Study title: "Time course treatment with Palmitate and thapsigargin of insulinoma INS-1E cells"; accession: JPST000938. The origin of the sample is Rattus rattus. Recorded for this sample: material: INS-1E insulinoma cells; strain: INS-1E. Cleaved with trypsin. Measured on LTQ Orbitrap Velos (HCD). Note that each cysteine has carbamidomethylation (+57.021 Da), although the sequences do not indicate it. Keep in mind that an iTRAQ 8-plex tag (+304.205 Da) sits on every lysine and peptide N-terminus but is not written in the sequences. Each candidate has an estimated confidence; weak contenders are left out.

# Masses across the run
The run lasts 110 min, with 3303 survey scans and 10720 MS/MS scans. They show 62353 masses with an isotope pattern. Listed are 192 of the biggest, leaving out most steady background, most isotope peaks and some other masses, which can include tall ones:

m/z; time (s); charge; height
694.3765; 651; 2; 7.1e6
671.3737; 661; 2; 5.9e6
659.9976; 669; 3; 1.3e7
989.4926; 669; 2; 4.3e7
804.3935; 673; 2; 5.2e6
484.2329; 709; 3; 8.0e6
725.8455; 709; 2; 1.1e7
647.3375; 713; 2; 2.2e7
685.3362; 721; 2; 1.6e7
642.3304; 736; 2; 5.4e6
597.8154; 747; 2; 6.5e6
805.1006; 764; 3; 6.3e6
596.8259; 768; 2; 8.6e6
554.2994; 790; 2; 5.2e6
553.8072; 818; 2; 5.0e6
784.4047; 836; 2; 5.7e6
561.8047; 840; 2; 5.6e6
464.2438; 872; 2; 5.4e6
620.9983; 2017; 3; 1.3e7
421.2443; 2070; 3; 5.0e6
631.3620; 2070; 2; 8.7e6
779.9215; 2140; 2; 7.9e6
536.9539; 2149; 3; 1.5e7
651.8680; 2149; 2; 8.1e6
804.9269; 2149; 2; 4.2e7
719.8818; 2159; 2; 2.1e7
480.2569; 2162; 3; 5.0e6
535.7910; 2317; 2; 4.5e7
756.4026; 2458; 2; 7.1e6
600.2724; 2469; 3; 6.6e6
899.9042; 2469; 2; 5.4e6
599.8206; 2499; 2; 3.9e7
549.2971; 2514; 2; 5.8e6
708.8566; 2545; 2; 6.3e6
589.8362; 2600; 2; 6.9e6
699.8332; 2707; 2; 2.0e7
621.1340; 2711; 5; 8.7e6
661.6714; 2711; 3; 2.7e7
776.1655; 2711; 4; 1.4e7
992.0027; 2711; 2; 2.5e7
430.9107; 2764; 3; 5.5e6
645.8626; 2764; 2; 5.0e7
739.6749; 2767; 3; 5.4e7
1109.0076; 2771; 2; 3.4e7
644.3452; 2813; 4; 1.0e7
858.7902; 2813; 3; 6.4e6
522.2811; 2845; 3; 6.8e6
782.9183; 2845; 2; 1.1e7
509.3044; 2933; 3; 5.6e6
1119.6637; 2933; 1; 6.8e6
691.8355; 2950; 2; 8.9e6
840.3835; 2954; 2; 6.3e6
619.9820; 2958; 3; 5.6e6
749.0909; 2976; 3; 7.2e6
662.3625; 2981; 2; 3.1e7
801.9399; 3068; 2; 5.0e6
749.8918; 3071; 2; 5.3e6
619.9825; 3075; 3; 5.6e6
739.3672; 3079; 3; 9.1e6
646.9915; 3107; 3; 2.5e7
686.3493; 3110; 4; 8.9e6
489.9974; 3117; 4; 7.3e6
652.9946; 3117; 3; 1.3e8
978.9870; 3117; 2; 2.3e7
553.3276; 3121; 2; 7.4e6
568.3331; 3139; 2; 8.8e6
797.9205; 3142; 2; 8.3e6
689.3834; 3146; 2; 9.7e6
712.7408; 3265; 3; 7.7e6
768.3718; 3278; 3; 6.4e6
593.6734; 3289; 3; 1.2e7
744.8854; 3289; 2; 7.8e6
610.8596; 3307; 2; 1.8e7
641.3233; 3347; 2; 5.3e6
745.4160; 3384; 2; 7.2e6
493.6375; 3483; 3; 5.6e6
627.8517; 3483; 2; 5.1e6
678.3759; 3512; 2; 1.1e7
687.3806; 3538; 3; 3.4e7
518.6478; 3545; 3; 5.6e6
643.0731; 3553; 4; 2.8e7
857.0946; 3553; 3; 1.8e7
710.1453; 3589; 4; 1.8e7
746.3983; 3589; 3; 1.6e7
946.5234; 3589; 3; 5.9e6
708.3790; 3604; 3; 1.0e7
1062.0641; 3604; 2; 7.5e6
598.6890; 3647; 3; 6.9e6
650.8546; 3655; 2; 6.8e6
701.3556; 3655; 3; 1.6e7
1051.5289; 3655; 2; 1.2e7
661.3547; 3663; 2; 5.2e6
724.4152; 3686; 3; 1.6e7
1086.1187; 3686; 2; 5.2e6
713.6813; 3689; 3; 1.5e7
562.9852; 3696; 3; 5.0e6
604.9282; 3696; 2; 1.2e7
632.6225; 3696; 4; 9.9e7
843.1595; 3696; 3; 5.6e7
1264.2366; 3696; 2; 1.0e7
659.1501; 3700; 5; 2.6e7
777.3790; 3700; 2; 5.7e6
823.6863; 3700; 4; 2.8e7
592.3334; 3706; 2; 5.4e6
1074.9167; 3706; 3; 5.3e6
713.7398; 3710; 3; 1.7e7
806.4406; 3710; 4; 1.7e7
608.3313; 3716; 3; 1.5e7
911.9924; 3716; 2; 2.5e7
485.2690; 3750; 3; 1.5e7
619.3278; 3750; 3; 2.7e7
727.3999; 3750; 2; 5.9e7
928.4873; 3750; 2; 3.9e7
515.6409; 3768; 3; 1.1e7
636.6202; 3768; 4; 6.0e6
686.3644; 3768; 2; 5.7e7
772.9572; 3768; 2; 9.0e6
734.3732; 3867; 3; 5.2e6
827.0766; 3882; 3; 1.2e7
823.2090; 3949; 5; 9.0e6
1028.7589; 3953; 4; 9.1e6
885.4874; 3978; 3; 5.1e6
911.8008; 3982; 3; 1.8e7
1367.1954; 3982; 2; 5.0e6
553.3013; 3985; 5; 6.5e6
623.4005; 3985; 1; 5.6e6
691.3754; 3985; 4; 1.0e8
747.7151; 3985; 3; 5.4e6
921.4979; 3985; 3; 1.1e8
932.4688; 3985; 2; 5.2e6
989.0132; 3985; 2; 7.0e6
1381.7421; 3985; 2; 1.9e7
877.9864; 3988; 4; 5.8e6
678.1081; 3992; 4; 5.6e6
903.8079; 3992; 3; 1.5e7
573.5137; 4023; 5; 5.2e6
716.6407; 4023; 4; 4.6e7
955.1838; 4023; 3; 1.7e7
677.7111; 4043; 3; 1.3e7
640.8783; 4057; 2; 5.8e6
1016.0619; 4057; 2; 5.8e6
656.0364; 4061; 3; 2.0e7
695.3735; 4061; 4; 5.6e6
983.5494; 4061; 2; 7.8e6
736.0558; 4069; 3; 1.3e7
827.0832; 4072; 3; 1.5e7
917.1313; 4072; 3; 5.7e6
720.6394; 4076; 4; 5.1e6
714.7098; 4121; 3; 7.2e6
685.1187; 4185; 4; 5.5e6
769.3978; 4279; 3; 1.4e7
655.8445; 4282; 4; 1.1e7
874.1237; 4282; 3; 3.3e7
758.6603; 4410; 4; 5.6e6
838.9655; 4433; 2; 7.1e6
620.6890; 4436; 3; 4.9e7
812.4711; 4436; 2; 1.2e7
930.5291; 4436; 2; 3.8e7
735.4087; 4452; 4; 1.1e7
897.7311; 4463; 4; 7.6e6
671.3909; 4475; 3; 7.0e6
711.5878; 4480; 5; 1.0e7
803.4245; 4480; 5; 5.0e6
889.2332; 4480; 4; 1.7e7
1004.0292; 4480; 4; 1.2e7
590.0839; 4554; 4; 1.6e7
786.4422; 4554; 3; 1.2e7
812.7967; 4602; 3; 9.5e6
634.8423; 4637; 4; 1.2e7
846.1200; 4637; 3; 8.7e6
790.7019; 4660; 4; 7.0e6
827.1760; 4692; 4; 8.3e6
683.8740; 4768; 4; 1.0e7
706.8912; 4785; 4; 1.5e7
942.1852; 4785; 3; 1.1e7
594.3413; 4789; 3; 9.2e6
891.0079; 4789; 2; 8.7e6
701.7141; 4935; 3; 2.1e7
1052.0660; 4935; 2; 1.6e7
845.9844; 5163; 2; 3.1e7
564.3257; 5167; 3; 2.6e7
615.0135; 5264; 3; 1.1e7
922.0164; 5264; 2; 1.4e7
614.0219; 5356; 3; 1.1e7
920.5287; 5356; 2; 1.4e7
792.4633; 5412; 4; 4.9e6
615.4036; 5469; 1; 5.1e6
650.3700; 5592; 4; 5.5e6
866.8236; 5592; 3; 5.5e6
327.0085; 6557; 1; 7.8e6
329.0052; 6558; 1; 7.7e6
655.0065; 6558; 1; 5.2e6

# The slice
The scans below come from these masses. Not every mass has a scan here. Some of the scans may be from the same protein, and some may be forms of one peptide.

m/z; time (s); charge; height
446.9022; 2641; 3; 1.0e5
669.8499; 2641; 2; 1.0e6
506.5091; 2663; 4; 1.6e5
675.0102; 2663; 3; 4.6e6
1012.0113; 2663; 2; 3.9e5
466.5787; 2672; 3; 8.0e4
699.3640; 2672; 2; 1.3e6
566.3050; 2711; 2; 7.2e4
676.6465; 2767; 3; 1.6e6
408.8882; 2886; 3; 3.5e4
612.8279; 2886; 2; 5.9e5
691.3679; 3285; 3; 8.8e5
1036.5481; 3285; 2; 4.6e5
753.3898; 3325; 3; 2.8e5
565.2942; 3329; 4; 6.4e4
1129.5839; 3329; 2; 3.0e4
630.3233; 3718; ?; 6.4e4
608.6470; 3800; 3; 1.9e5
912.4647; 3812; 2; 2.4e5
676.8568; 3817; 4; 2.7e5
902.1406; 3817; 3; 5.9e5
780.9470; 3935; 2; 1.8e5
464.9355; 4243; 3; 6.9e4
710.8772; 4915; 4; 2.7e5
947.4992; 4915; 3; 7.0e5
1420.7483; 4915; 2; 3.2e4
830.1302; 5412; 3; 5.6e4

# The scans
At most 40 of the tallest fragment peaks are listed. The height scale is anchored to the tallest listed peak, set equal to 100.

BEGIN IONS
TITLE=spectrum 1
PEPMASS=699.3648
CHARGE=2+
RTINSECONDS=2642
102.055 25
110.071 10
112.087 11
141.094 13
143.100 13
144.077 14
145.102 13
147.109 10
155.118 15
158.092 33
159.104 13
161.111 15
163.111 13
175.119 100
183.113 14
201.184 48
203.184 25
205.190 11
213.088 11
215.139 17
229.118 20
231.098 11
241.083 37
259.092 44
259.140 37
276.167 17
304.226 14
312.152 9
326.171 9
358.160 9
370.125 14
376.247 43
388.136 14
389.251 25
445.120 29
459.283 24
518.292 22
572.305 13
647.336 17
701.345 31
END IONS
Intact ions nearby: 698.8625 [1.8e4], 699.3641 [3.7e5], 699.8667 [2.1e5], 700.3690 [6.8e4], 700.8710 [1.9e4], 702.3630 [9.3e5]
Call: AM(ox)VEEEITR
Probability correct: 99%
Protein: Cyclin-G-associated kinase (Gak, P97874, Rattus norvegicus)
Ion assignments: 102.055: imm. E | 112.087: imm. R-NH3 | 158.092: y1-NH3 | 175.119: y1 | 259.140: y2-NH3 | 276.167: y2 | 358.160: internal-VEE | 370.125: internal-EEE-H2O | 376.247: b1 | 388.136: internal-EEE | 389.251: y3 | 459.283: b2-CH4SO | 518.292: y4 | 647.336: y5

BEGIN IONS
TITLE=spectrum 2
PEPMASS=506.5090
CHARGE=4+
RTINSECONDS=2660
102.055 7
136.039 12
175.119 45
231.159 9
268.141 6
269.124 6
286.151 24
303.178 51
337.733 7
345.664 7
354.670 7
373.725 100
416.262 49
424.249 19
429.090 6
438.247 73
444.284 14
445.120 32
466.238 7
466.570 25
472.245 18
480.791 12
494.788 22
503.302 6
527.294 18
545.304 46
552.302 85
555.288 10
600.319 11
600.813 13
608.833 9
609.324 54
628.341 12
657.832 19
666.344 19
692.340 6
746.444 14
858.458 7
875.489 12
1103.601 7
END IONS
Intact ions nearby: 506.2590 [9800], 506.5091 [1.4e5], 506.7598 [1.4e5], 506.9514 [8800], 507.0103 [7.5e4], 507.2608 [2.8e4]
Call: RIGDELDNNM(ox)ELQR
Probability correct: 99%
Protein: Apoptosis regulator BAX (rCG_54570, A6JB36, Rattus norvegicus)
Ion assignments: 102.055: imm. E | 175.119: y1 | 231.159: b1²⁺ | 286.151: y2-NH3 | 303.178: y2 | 373.725: b4²⁺ | 416.262: y3 | 438.247: b5²⁺ | 494.788: b6²⁺ | 527.294: y4-H2O | 545.304: y4 | 552.302: b7²⁺ | 600.319: b8-H2O²⁺ | 600.813: b8-NH3²⁺ | 609.324: b8²⁺ | 628.341: y5-CH4SO | 657.832: b9-NH3²⁺ | 666.344: b9²⁺ | 692.340: y5 | 746.444: b4 | 858.458: b5-NH3 | 875.489: b5 | 1103.601: b7

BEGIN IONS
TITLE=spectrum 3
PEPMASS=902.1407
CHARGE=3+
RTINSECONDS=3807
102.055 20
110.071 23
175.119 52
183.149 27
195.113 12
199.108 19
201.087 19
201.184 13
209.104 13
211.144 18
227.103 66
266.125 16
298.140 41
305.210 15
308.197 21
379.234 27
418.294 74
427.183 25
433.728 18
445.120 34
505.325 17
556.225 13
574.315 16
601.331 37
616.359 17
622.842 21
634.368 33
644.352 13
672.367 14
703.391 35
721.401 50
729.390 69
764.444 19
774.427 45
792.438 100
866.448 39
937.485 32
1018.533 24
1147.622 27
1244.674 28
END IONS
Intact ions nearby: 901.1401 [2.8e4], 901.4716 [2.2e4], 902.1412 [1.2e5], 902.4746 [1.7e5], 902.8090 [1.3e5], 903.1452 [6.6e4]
Call: ISESAPEAEELPPIAHGAPITDR
Probability correct: 99%
Protein: Protein IMPACT (Impact, Q5GFD9, Rattus norvegicus)
Ion assignments: 102.055: imm. E | 110.071: imm. H | 175.119: y1 | 183.149: internal-LP-CO | 195.113: internal-PP | 199.108: internal-PE-CO | 201.087: internal-EA | 209.104: internal-AH | 211.144: internal-LP | 227.103: internal-PE | 266.125: internal-AHG | 298.140: internal-APE | 305.210: intact tag | 308.197: internal-LPP | 379.234: internal-PPIA | 418.294: b1 | 427.183: internal-PEAE | 433.728: y8²⁺ | 505.325: b2 | 556.225: internal-PEAEE | 574.315: y11²⁺ | 601.331: y5 | 616.359: b3-H2O | 622.842: y12²⁺ | 634.368: b3 | 672.367: y6 | 703.391: b4-H2O | 721.401: b4 | 729.390: y7 | 764.444: a5 | 774.427: b5-H2O | 792.438: b5 | 866.448: y8 | 937.485: y9 | 1018.533: b7 | 1147.622: y11 | 1244.674: y12

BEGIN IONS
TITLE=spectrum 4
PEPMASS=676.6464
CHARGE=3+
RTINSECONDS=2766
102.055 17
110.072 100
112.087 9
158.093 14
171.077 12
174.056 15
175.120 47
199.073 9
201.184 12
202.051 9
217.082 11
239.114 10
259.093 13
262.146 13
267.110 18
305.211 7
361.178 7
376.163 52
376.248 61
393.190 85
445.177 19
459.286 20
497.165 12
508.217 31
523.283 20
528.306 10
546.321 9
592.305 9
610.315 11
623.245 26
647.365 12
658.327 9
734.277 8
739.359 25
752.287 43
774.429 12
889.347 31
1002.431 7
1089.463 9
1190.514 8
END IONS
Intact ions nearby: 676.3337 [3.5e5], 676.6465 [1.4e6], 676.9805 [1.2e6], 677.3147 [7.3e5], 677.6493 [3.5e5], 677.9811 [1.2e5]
Call: AM(ox)SEVTSLHEDDW(diox)R
Probability correct: 90%
Protein: Lipolysis-stimulated lipoprotein receptor (Lsr, Q9WU74, Rattus norvegicus)
Ion assignments: 102.055: imm. E | 110.072: imm. H | 112.087: imm. R-NH3 | 158.093: y1-NH3 | 175.120: y1 | 199.073: internal-SE-H2O | 217.082: internal-SE | 239.114: internal-HE-CO | 267.110: internal-HE | 305.211: intact tag | 376.163: y2-NH3 | 376.248: b1 | 393.190: y2 | 445.177: y6²⁺ | 459.286: b2-CH4SO | 497.165: internal-HEDD | 508.217: y3 | 523.283: b2 | 546.321: b3-CH4SO | 592.305: b3-H2O | 610.315: b3 | 623.245: y4 | 734.277: y5-H2O | 739.359: b4 | 752.287: y5 | 774.429: b5-CH4SO | 889.347: y6 | 1002.431: y7 | 1089.463: y8 | 1190.514: y9

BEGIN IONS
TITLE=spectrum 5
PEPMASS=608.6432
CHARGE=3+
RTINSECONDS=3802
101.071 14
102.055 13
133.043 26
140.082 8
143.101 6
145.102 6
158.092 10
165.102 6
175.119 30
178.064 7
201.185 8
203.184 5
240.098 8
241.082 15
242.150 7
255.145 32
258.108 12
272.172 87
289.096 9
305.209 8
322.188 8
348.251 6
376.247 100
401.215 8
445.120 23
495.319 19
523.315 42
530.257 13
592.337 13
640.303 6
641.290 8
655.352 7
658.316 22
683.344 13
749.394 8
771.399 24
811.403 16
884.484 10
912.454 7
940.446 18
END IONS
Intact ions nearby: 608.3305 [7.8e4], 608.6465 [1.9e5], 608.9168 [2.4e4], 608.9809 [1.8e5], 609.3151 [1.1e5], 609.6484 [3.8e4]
Call: AFCQELLQEEPR
Probability correct: 99%
Protein: Retinol dehydrogenase 14 (Rdh14, A6HAN7, Rattus norvegicus)
Ion assignments: 101.071: imm. Q | 102.055: imm. E | 133.043: imm. C(cam) | 158.092: y1-NH3 | 175.119: y1 | 240.098: internal-QE-H2O | 242.150: internal-LQ | 255.145: y2-NH3 | 258.108: internal-QE | 272.172: y2 | 289.096: internal-CQ | 305.209: intact tag | 348.251: a1 | 376.247: b1 | 401.215: y3 | 495.319: a2 | 523.315: b2 | 530.257: y4 | 640.303: y5-H2O | 641.290: y5-NH3 | 655.352: a3 | 658.316: y5 | 683.344: b3 | 771.399: y6 | 811.403: b4 | 884.484: y7 | 912.454: prec²⁺ | 940.446: b5

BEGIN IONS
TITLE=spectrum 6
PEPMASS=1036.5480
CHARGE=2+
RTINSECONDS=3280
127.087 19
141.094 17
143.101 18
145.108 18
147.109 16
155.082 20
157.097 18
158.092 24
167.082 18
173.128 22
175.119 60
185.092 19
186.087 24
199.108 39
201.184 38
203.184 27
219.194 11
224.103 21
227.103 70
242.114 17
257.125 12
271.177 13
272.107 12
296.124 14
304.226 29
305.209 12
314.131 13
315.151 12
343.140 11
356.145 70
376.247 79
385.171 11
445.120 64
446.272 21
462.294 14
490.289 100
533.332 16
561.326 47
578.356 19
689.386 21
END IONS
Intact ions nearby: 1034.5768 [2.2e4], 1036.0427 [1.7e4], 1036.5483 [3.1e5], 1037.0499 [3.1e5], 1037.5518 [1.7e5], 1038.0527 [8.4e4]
Call: ANAQIPEEVGPSEASLR
Probability correct: 90%
Protein: Vacuolar ATPase assembly protein VMA22 (Ccdc115, F7FFC1, Rattus norvegicus)
Ion assignments: 158.092: y1-NH3 | 175.119: y1 | 224.103: internal-GPS-H2O | 242.114: internal-GPS | 271.177: y2-NH3 | 296.124: internal-PSE-H2O | 305.209: intact tag | 314.131: internal-PSE | 356.145: internal-PEE | 376.247: b1 | 385.171: internal-PSEA | 446.272: y4 | 462.294: a2 | 490.289: b2 | 533.332: a3 | 561.326: b3 | 689.386: b4

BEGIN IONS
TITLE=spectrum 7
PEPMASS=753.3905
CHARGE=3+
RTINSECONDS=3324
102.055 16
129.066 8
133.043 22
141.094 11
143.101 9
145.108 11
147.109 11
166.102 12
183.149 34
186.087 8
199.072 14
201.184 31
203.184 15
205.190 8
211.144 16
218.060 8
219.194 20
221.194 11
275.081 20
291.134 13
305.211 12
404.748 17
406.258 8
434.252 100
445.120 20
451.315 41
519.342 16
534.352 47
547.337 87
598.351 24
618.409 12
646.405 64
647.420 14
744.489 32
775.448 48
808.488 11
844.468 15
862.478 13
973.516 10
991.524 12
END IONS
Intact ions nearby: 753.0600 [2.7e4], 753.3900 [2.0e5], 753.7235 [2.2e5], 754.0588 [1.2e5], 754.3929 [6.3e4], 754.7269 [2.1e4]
Call: ELVESECGGANPLM(ox)K
Probability correct: 99%
Protein: Peroxisomal targeting signal 1 receptor (Pex5, Q2M2R8, Rattus norvegicus)
Ion assignments: 102.055: imm. E | 129.066: internal-GA | 133.043: imm. C(cam) | 183.149: internal-PL-CO | 186.087: internal-AN | 211.144: internal-PL | 218.060: internal-CG | 275.081: internal-CGG | 305.211: intact tag | 404.748: y4²⁺ | 406.258: a1 | 434.252: b1 | 451.315: y1 | 519.342: a2 | 534.352: y2-CH4SO | 547.337: b2 | 598.351: y2 | 618.409: a3 | 646.405: b3 | 647.420: b3 M+1 | 744.489: y4-CH4SO | 775.448: b4 | 808.488: y4 | 844.468: b5-H2O | 862.478: b5 | 973.516: b6-H2O | 991.524: b6

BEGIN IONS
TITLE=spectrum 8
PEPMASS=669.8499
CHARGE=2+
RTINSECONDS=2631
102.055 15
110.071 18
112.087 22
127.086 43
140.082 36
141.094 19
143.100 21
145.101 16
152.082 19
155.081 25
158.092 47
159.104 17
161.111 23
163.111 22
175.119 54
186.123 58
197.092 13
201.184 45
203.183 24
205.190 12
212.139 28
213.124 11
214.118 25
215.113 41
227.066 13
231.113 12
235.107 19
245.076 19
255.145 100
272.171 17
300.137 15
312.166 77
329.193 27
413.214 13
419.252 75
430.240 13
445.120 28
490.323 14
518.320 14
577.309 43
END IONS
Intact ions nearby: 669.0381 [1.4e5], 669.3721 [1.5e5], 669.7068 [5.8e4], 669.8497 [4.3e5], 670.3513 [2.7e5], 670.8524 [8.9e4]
Call: NVEDFTGPR
Probability correct: 99%
Protein: Signal peptidase complex subunit 3 (rCG_59085, A6JPH3, Rattus norvegicus)
Ion assignments: 102.055: imm. E | 112.087: imm. R-NH3 | 127.086: internal-GP-CO | 155.081: internal-GP | 158.092: y1-NH3 | 175.119: y1 | 227.066: internal-ED-H2O | 245.076: internal-ED | 255.145: y2-NH3 | 272.171: y2 | 312.166: y3-NH3 | 329.193: y3 | 413.214: y4-NH3 | 419.252: b1 | 430.240: y4 | 490.323: a2 | 518.320: b2 | 577.309: y5

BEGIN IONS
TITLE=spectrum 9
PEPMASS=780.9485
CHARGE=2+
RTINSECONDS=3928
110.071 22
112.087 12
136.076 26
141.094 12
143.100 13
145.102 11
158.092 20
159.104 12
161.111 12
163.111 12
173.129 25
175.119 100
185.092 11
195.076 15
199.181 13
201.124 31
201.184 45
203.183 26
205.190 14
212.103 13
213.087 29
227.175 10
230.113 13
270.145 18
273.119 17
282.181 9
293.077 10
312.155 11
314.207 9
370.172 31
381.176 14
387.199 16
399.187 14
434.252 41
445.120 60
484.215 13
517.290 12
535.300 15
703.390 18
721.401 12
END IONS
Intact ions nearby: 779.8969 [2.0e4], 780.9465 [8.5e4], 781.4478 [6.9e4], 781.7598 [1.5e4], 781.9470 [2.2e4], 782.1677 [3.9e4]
Call: ETVSILLNPDR
Probability correct: 99%
Protein: Transient receptor potential cation channel, subfamily C, member 4 associated protein (Trpc4ap, A6KI52, Rattus norvegicus)
Ion assignments: 112.087: imm. R-NH3 | 158.092: y1-NH3 | 175.119: y1 | 273.119: y2-NH3 | 314.207: internal-SIL | 370.172: y3-NH3 | 387.199: y3 | 434.252: b1 | 484.215: y4-NH3 | 517.290: b2-H2O | 535.300: b2 | 703.390: b4-H2O | 721.401: b4

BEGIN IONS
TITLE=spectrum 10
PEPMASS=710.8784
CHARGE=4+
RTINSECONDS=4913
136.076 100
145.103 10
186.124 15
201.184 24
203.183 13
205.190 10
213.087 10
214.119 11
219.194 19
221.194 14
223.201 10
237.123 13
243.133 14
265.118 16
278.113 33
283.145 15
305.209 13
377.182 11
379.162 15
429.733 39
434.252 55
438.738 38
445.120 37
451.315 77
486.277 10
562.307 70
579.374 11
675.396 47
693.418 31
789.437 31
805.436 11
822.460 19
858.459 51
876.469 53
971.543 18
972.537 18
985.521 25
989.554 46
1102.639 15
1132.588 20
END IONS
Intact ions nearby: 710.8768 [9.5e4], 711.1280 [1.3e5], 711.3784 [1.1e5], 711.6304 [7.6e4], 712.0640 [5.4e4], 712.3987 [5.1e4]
Call: EQLNSLLETYNVFYENQK
Probability correct: 99%
Protein: Ras association domain-containing protein 6 (Rassf6, Q4QR82, Rattus norvegicus)
Ion assignments: 136.076: imm. Y | 186.124: internal-NV-CO | 214.119: internal-NV | 237.123: internal-TY-CO | 243.133: internal-LE | 265.118: internal-TY | 278.113: internal-YN | 305.209: intact tag | 377.182: internal-YNV | 379.162: internal-TYN | 434.252: b1 | 451.315: y1 | 562.307: b2 | 579.374: y2 | 675.396: b3 | 693.418: y3 | 789.437: b4 | 822.460: y4 | 858.459: b5-H2O | 876.469: b5 | 971.543: b6-H2O | 972.537: b6-H2O M+1 | 985.521: y5 | 989.554: b6 | 1102.639: b7 | 1132.588: y6

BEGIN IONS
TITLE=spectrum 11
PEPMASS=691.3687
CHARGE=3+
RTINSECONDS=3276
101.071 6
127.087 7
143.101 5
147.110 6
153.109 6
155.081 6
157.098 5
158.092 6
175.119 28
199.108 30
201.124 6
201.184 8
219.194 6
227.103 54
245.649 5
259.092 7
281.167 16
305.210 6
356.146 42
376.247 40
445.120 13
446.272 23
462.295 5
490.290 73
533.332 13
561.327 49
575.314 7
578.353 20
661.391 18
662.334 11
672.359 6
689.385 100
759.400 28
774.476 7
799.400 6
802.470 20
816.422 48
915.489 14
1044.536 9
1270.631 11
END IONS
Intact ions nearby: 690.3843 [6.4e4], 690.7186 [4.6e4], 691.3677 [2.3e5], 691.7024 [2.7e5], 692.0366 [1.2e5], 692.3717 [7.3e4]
The same neutral mass as scan 6, at another charge and at about the same time. Shared peaks include that scan's b1, b2, b3, b4, y1 and y4.
Call: ANAQIPEEVGPSEASLR
Probability correct: 99%
Protein: Vacuolar ATPase assembly protein VMA22 (Ccdc115, F7FFC1, Rattus norvegicus)
Ion assignments: 101.071: imm. Q | 127.087: internal-GP-CO | 155.081: internal-GP | 157.098: internal-VG | 158.092: y1-NH3 | 175.119: y1 | 199.108: internal-PE-CO | 201.124: internal-SL | 227.103: internal-PE | 259.092: internal-EE | 305.210: intact tag | 356.146: internal-PEE | 376.247: b1 | 446.272: y4 | 462.295: a2 | 490.290: b2 | 533.332: a3 | 561.327: b3 | 575.314: y5 | 661.391: a4 | 662.334: y6 | 672.359: b4-NH3 | 689.385: b4 | 759.400: y7 | 774.476: a5 | 799.400: y8-NH3 | 802.470: b5 | 816.422: y8 | 915.489: y9 | 1044.536: y10 | 1270.631: y12

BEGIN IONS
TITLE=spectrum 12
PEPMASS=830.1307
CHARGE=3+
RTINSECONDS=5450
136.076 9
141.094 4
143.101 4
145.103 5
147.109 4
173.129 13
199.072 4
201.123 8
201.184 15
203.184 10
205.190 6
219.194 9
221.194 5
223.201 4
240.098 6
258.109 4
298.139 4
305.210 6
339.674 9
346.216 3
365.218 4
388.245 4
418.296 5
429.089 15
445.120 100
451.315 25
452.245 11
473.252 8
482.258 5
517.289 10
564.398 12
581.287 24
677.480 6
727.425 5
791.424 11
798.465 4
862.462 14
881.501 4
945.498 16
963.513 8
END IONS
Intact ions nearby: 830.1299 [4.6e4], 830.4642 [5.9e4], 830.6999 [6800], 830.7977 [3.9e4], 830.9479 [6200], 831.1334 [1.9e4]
Call: M(ox)EPLATVESLEQYLLK
Probability correct: 99%
Protein: E3 ubiquitin-protein ligase (Hectd1, D3ZLS5, Rattus norvegicus)
Ion assignments: 136.076: imm. Y | 305.210: intact tag | 451.315: y1 | 452.245: b1 | 517.289: b2-CH4SO | 564.398: y2 | 581.287: b2 | 677.480: y3 | 727.425: b4-CH4SO | 791.424: b4 | 798.465: b5-CH4SO | 862.462: b5 | 945.498: b6-H2O | 963.513: b6

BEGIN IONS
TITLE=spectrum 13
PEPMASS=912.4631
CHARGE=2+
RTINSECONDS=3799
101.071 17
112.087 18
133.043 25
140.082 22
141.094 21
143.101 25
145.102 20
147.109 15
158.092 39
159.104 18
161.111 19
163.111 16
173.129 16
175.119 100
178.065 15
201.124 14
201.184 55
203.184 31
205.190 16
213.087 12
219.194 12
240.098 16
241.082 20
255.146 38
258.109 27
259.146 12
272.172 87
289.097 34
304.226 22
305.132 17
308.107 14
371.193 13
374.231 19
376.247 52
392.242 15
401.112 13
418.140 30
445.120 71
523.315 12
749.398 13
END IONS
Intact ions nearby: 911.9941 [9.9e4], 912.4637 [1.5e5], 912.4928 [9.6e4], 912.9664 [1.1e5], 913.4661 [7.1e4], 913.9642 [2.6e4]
The same neutral mass as scan 5, in a different charge state and at about the same time. The peaks in common include scan 5's b1, b2, y1 and y2.
Call: AFCQELLQEEPR
Probability correct: 90%
Protein: Retinol dehydrogenase 14 (Rdh14, A6HAN7, Rattus norvegicus)
Ion assignments: 101.071: imm. Q | 112.087: imm. R-NH3 | 133.043: imm. C(cam) | 158.092: y1-NH3 | 175.119: y1 | 255.146: y2-NH3 | 272.172: y2 | 371.193: internal-QEL | 376.247: b1 | 418.140: internal-CQE | 523.315: b2

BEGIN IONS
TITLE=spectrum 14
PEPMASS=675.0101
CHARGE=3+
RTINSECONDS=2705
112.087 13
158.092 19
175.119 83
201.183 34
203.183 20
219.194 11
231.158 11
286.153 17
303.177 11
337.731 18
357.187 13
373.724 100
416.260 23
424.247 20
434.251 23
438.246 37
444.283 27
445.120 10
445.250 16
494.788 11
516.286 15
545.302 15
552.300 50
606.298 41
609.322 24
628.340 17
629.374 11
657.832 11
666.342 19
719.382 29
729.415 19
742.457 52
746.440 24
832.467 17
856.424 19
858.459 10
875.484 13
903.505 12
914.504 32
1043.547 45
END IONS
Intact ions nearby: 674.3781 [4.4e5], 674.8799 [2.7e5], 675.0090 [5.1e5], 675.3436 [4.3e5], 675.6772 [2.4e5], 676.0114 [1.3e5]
The same neutral mass as scan 2, at another charge. Shared peaks include that scan's b6²⁺, b7²⁺, b8²⁺, b9²⁺, y1, y2, y3 and y4.
Call: RIGDELDNNM(ox)ELQR
Probability correct: 99%
Protein: Apoptosis regulator BAX (rCG_54570, A6JB36, Rattus norvegicus)
Ion assignments: 112.087: imm. R-NH3 | 158.092: y1-NH3 | 175.119: y1 | 231.158: b1²⁺ | 286.153: y2-NH3 | 303.177: y2 | 373.724: b4²⁺ | 416.260: y3 | 438.246: b5²⁺ | 494.788: b6²⁺ | 545.302: y4 | 552.300: b7²⁺ | 609.322: b8²⁺ | 628.340: y5-CH4SO | 657.832: b9-NH3²⁺ | 666.342: b9²⁺ | 729.415: b4-NH3 | 746.440: b4 | 856.424: y7-CH4SO | 858.459: b5-NH3 | 875.484: b5

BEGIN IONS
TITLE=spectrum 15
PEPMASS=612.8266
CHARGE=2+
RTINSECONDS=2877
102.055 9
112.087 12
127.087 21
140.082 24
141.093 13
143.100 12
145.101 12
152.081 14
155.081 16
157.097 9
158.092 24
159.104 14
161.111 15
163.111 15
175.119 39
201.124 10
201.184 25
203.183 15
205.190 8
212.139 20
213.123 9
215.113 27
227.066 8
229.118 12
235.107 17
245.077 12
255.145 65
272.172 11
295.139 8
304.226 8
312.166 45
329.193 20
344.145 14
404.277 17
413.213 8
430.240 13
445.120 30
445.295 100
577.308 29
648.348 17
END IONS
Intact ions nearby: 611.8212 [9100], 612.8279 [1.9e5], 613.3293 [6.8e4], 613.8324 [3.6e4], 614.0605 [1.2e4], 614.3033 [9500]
Compared with scan 8, the neutral mass is about 114.05 Da lighter. The peaks in common include scan 8's y1, y2, y3, y4 and y5. Shifted by that mass: scan 8's b2 to 404.277 (b1 here).
Call: VEDFTGPR
Probability correct: 99%
Protein: Signal peptidase complex subunit 3 (rCG_59085, A6JPH3, Rattus norvegicus)
Ion assignments: 102.055: imm. E | 112.087: imm. R-NH3 | 158.092: y1-NH3 | 175.119: y1 | 255.145: y2-NH3 | 272.172: y2 | 312.166: y3-NH3 | 329.193: y3 | 404.277: b1 | 413.213: y4-NH3 | 430.240: y4 | 577.308: y5 | 648.348: b3

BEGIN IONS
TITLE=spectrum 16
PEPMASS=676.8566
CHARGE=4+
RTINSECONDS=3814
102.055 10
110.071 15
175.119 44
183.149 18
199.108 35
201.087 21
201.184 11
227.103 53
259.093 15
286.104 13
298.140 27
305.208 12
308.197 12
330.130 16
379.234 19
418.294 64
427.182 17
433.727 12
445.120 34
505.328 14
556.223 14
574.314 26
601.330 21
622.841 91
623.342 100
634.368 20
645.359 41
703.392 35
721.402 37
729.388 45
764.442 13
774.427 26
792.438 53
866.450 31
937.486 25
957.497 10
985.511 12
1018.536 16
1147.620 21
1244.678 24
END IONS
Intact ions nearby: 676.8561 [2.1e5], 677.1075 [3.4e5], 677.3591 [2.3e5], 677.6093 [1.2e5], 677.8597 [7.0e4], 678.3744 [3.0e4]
The same neutral mass as scan 3, in a different charge state and at about the same time. Recurring here: scan 3's y7, y8, y8²⁺, y9, y11, y11²⁺, y12 and y12²⁺.
Call: ISESAPEAEELPPIAHGAPITDR
Probability correct: 99%
Protein: Protein IMPACT (Impact, Q5GFD9, Rattus norvegicus)
Ion assignments: 102.055: imm. E | 110.071: imm. H | 175.119: y1 | 199.108: internal-PE-CO | 201.087: internal-EA | 227.103: internal-PE | 259.093: internal-EE | 298.140: internal-APE | 305.208: intact tag | 308.197: internal-LPP | 330.130: internal-EAE | 379.234: internal-PPIA | 418.294: b1 | 427.182: internal-PEAE | 433.727: y8²⁺ | 505.328: b2 | 556.223: internal-PEAEE | 574.314: y11²⁺ | 601.330: y5 | 622.841: y12²⁺ | 623.342: y12²⁺ M+1 | 634.368: b3 | 703.392: b4-H2O | 721.402: b4 | 729.388: y7 | 764.442: a5 | 774.427: b5-H2O | 792.438: b5 | 866.450: y8 | 937.486: y9 | 1018.536: b7 | 1147.620: y11 | 1244.678: y12

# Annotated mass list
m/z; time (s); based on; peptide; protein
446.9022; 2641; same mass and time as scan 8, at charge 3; NVEDFTGPR; Signal peptidase complex subunit 3 (A6JPH3)
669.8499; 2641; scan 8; NVEDFTGPR; Signal peptidase complex subunit 3 (A6JPH3)
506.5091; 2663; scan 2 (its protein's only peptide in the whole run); RIGDELDNNM(ox)ELQR; Apoptosis regulator BAX (A6JB36) (rests on one peptide)
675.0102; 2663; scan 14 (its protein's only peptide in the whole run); RIGDELDNNM(ox)ELQR; Apoptosis regulator BAX (A6JB36) (rests on one peptide)
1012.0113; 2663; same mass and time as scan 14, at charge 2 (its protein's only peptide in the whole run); RIGDELDNNM(ox)ELQR; Apoptosis regulator BAX (A6JB36) (rests on one peptide)
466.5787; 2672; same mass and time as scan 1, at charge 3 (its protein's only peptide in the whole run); AM(ox)VEEEITR; Gak (rests on one peptide)
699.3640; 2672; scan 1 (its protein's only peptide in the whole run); AM(ox)VEEEITR; Gak (rests on one peptide)
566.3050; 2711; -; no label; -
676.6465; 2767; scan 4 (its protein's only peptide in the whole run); AM(ox)SEVTSLHEDDW(diox)R; Lsr (rests on one peptide)
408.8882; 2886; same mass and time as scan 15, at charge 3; VEDFTGPR; Signal peptidase complex subunit 3 (A6JPH3)
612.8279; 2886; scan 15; VEDFTGPR; Signal peptidase complex subunit 3 (A6JPH3)
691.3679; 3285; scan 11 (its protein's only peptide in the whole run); ANAQIPEEVGPSEASLR; Ccdc115 (rests on one peptide)
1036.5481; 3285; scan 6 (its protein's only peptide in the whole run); ANAQIPEEVGPSEASLR; Ccdc115 (rests on one peptide)
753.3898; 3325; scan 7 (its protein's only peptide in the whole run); ELVESECGGANPLM(ox)K; Pex5 (rests on one peptide)
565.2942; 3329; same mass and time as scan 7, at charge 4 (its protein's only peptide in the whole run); ELVESECGGANPLM(ox)K; Pex5 (rests on one peptide)
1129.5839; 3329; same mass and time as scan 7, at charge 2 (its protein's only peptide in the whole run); ELVESECGGANPLM(ox)K; Pex5 (rests on one peptide)
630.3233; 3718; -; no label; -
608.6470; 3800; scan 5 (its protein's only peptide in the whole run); AFCQELLQEEPR; Rdh14 (rests on one peptide)
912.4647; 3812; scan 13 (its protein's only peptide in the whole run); AFCQELLQEEPR; Rdh14 (rests on one peptide)
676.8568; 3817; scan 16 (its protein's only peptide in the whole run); ISESAPEAEELPPIAHGAPITDR; Impact (rests on one peptide)
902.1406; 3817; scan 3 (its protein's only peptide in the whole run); ISESAPEAEELPPIAHGAPITDR; Impact (rests on one peptide)
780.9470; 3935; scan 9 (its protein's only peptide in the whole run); ETVSILLNPDR; Trpc4ap (rests on one peptide)
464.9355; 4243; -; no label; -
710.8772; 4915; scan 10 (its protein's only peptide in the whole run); EQLNSLLETYNVFYENQK; Rassf6 (rests on one peptide)
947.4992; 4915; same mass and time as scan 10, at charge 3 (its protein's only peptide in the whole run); EQLNSLLETYNVFYENQK; Rassf6 (rests on one peptide)
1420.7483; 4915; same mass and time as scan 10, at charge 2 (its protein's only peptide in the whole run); EQLNSLLETYNVFYENQK; Rassf6 (rests on one peptide)
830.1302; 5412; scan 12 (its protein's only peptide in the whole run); M(ox)EPLATVESLEQYLLK; Hectd1 (rests on one peptide)

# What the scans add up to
- Scans 8 and 15: 2 peptides of Signal peptidase complex subunit 3 (rCG_59085, A6JPH3, Rattus norvegicus). These scans cover residues 50-58 of its 170 residues.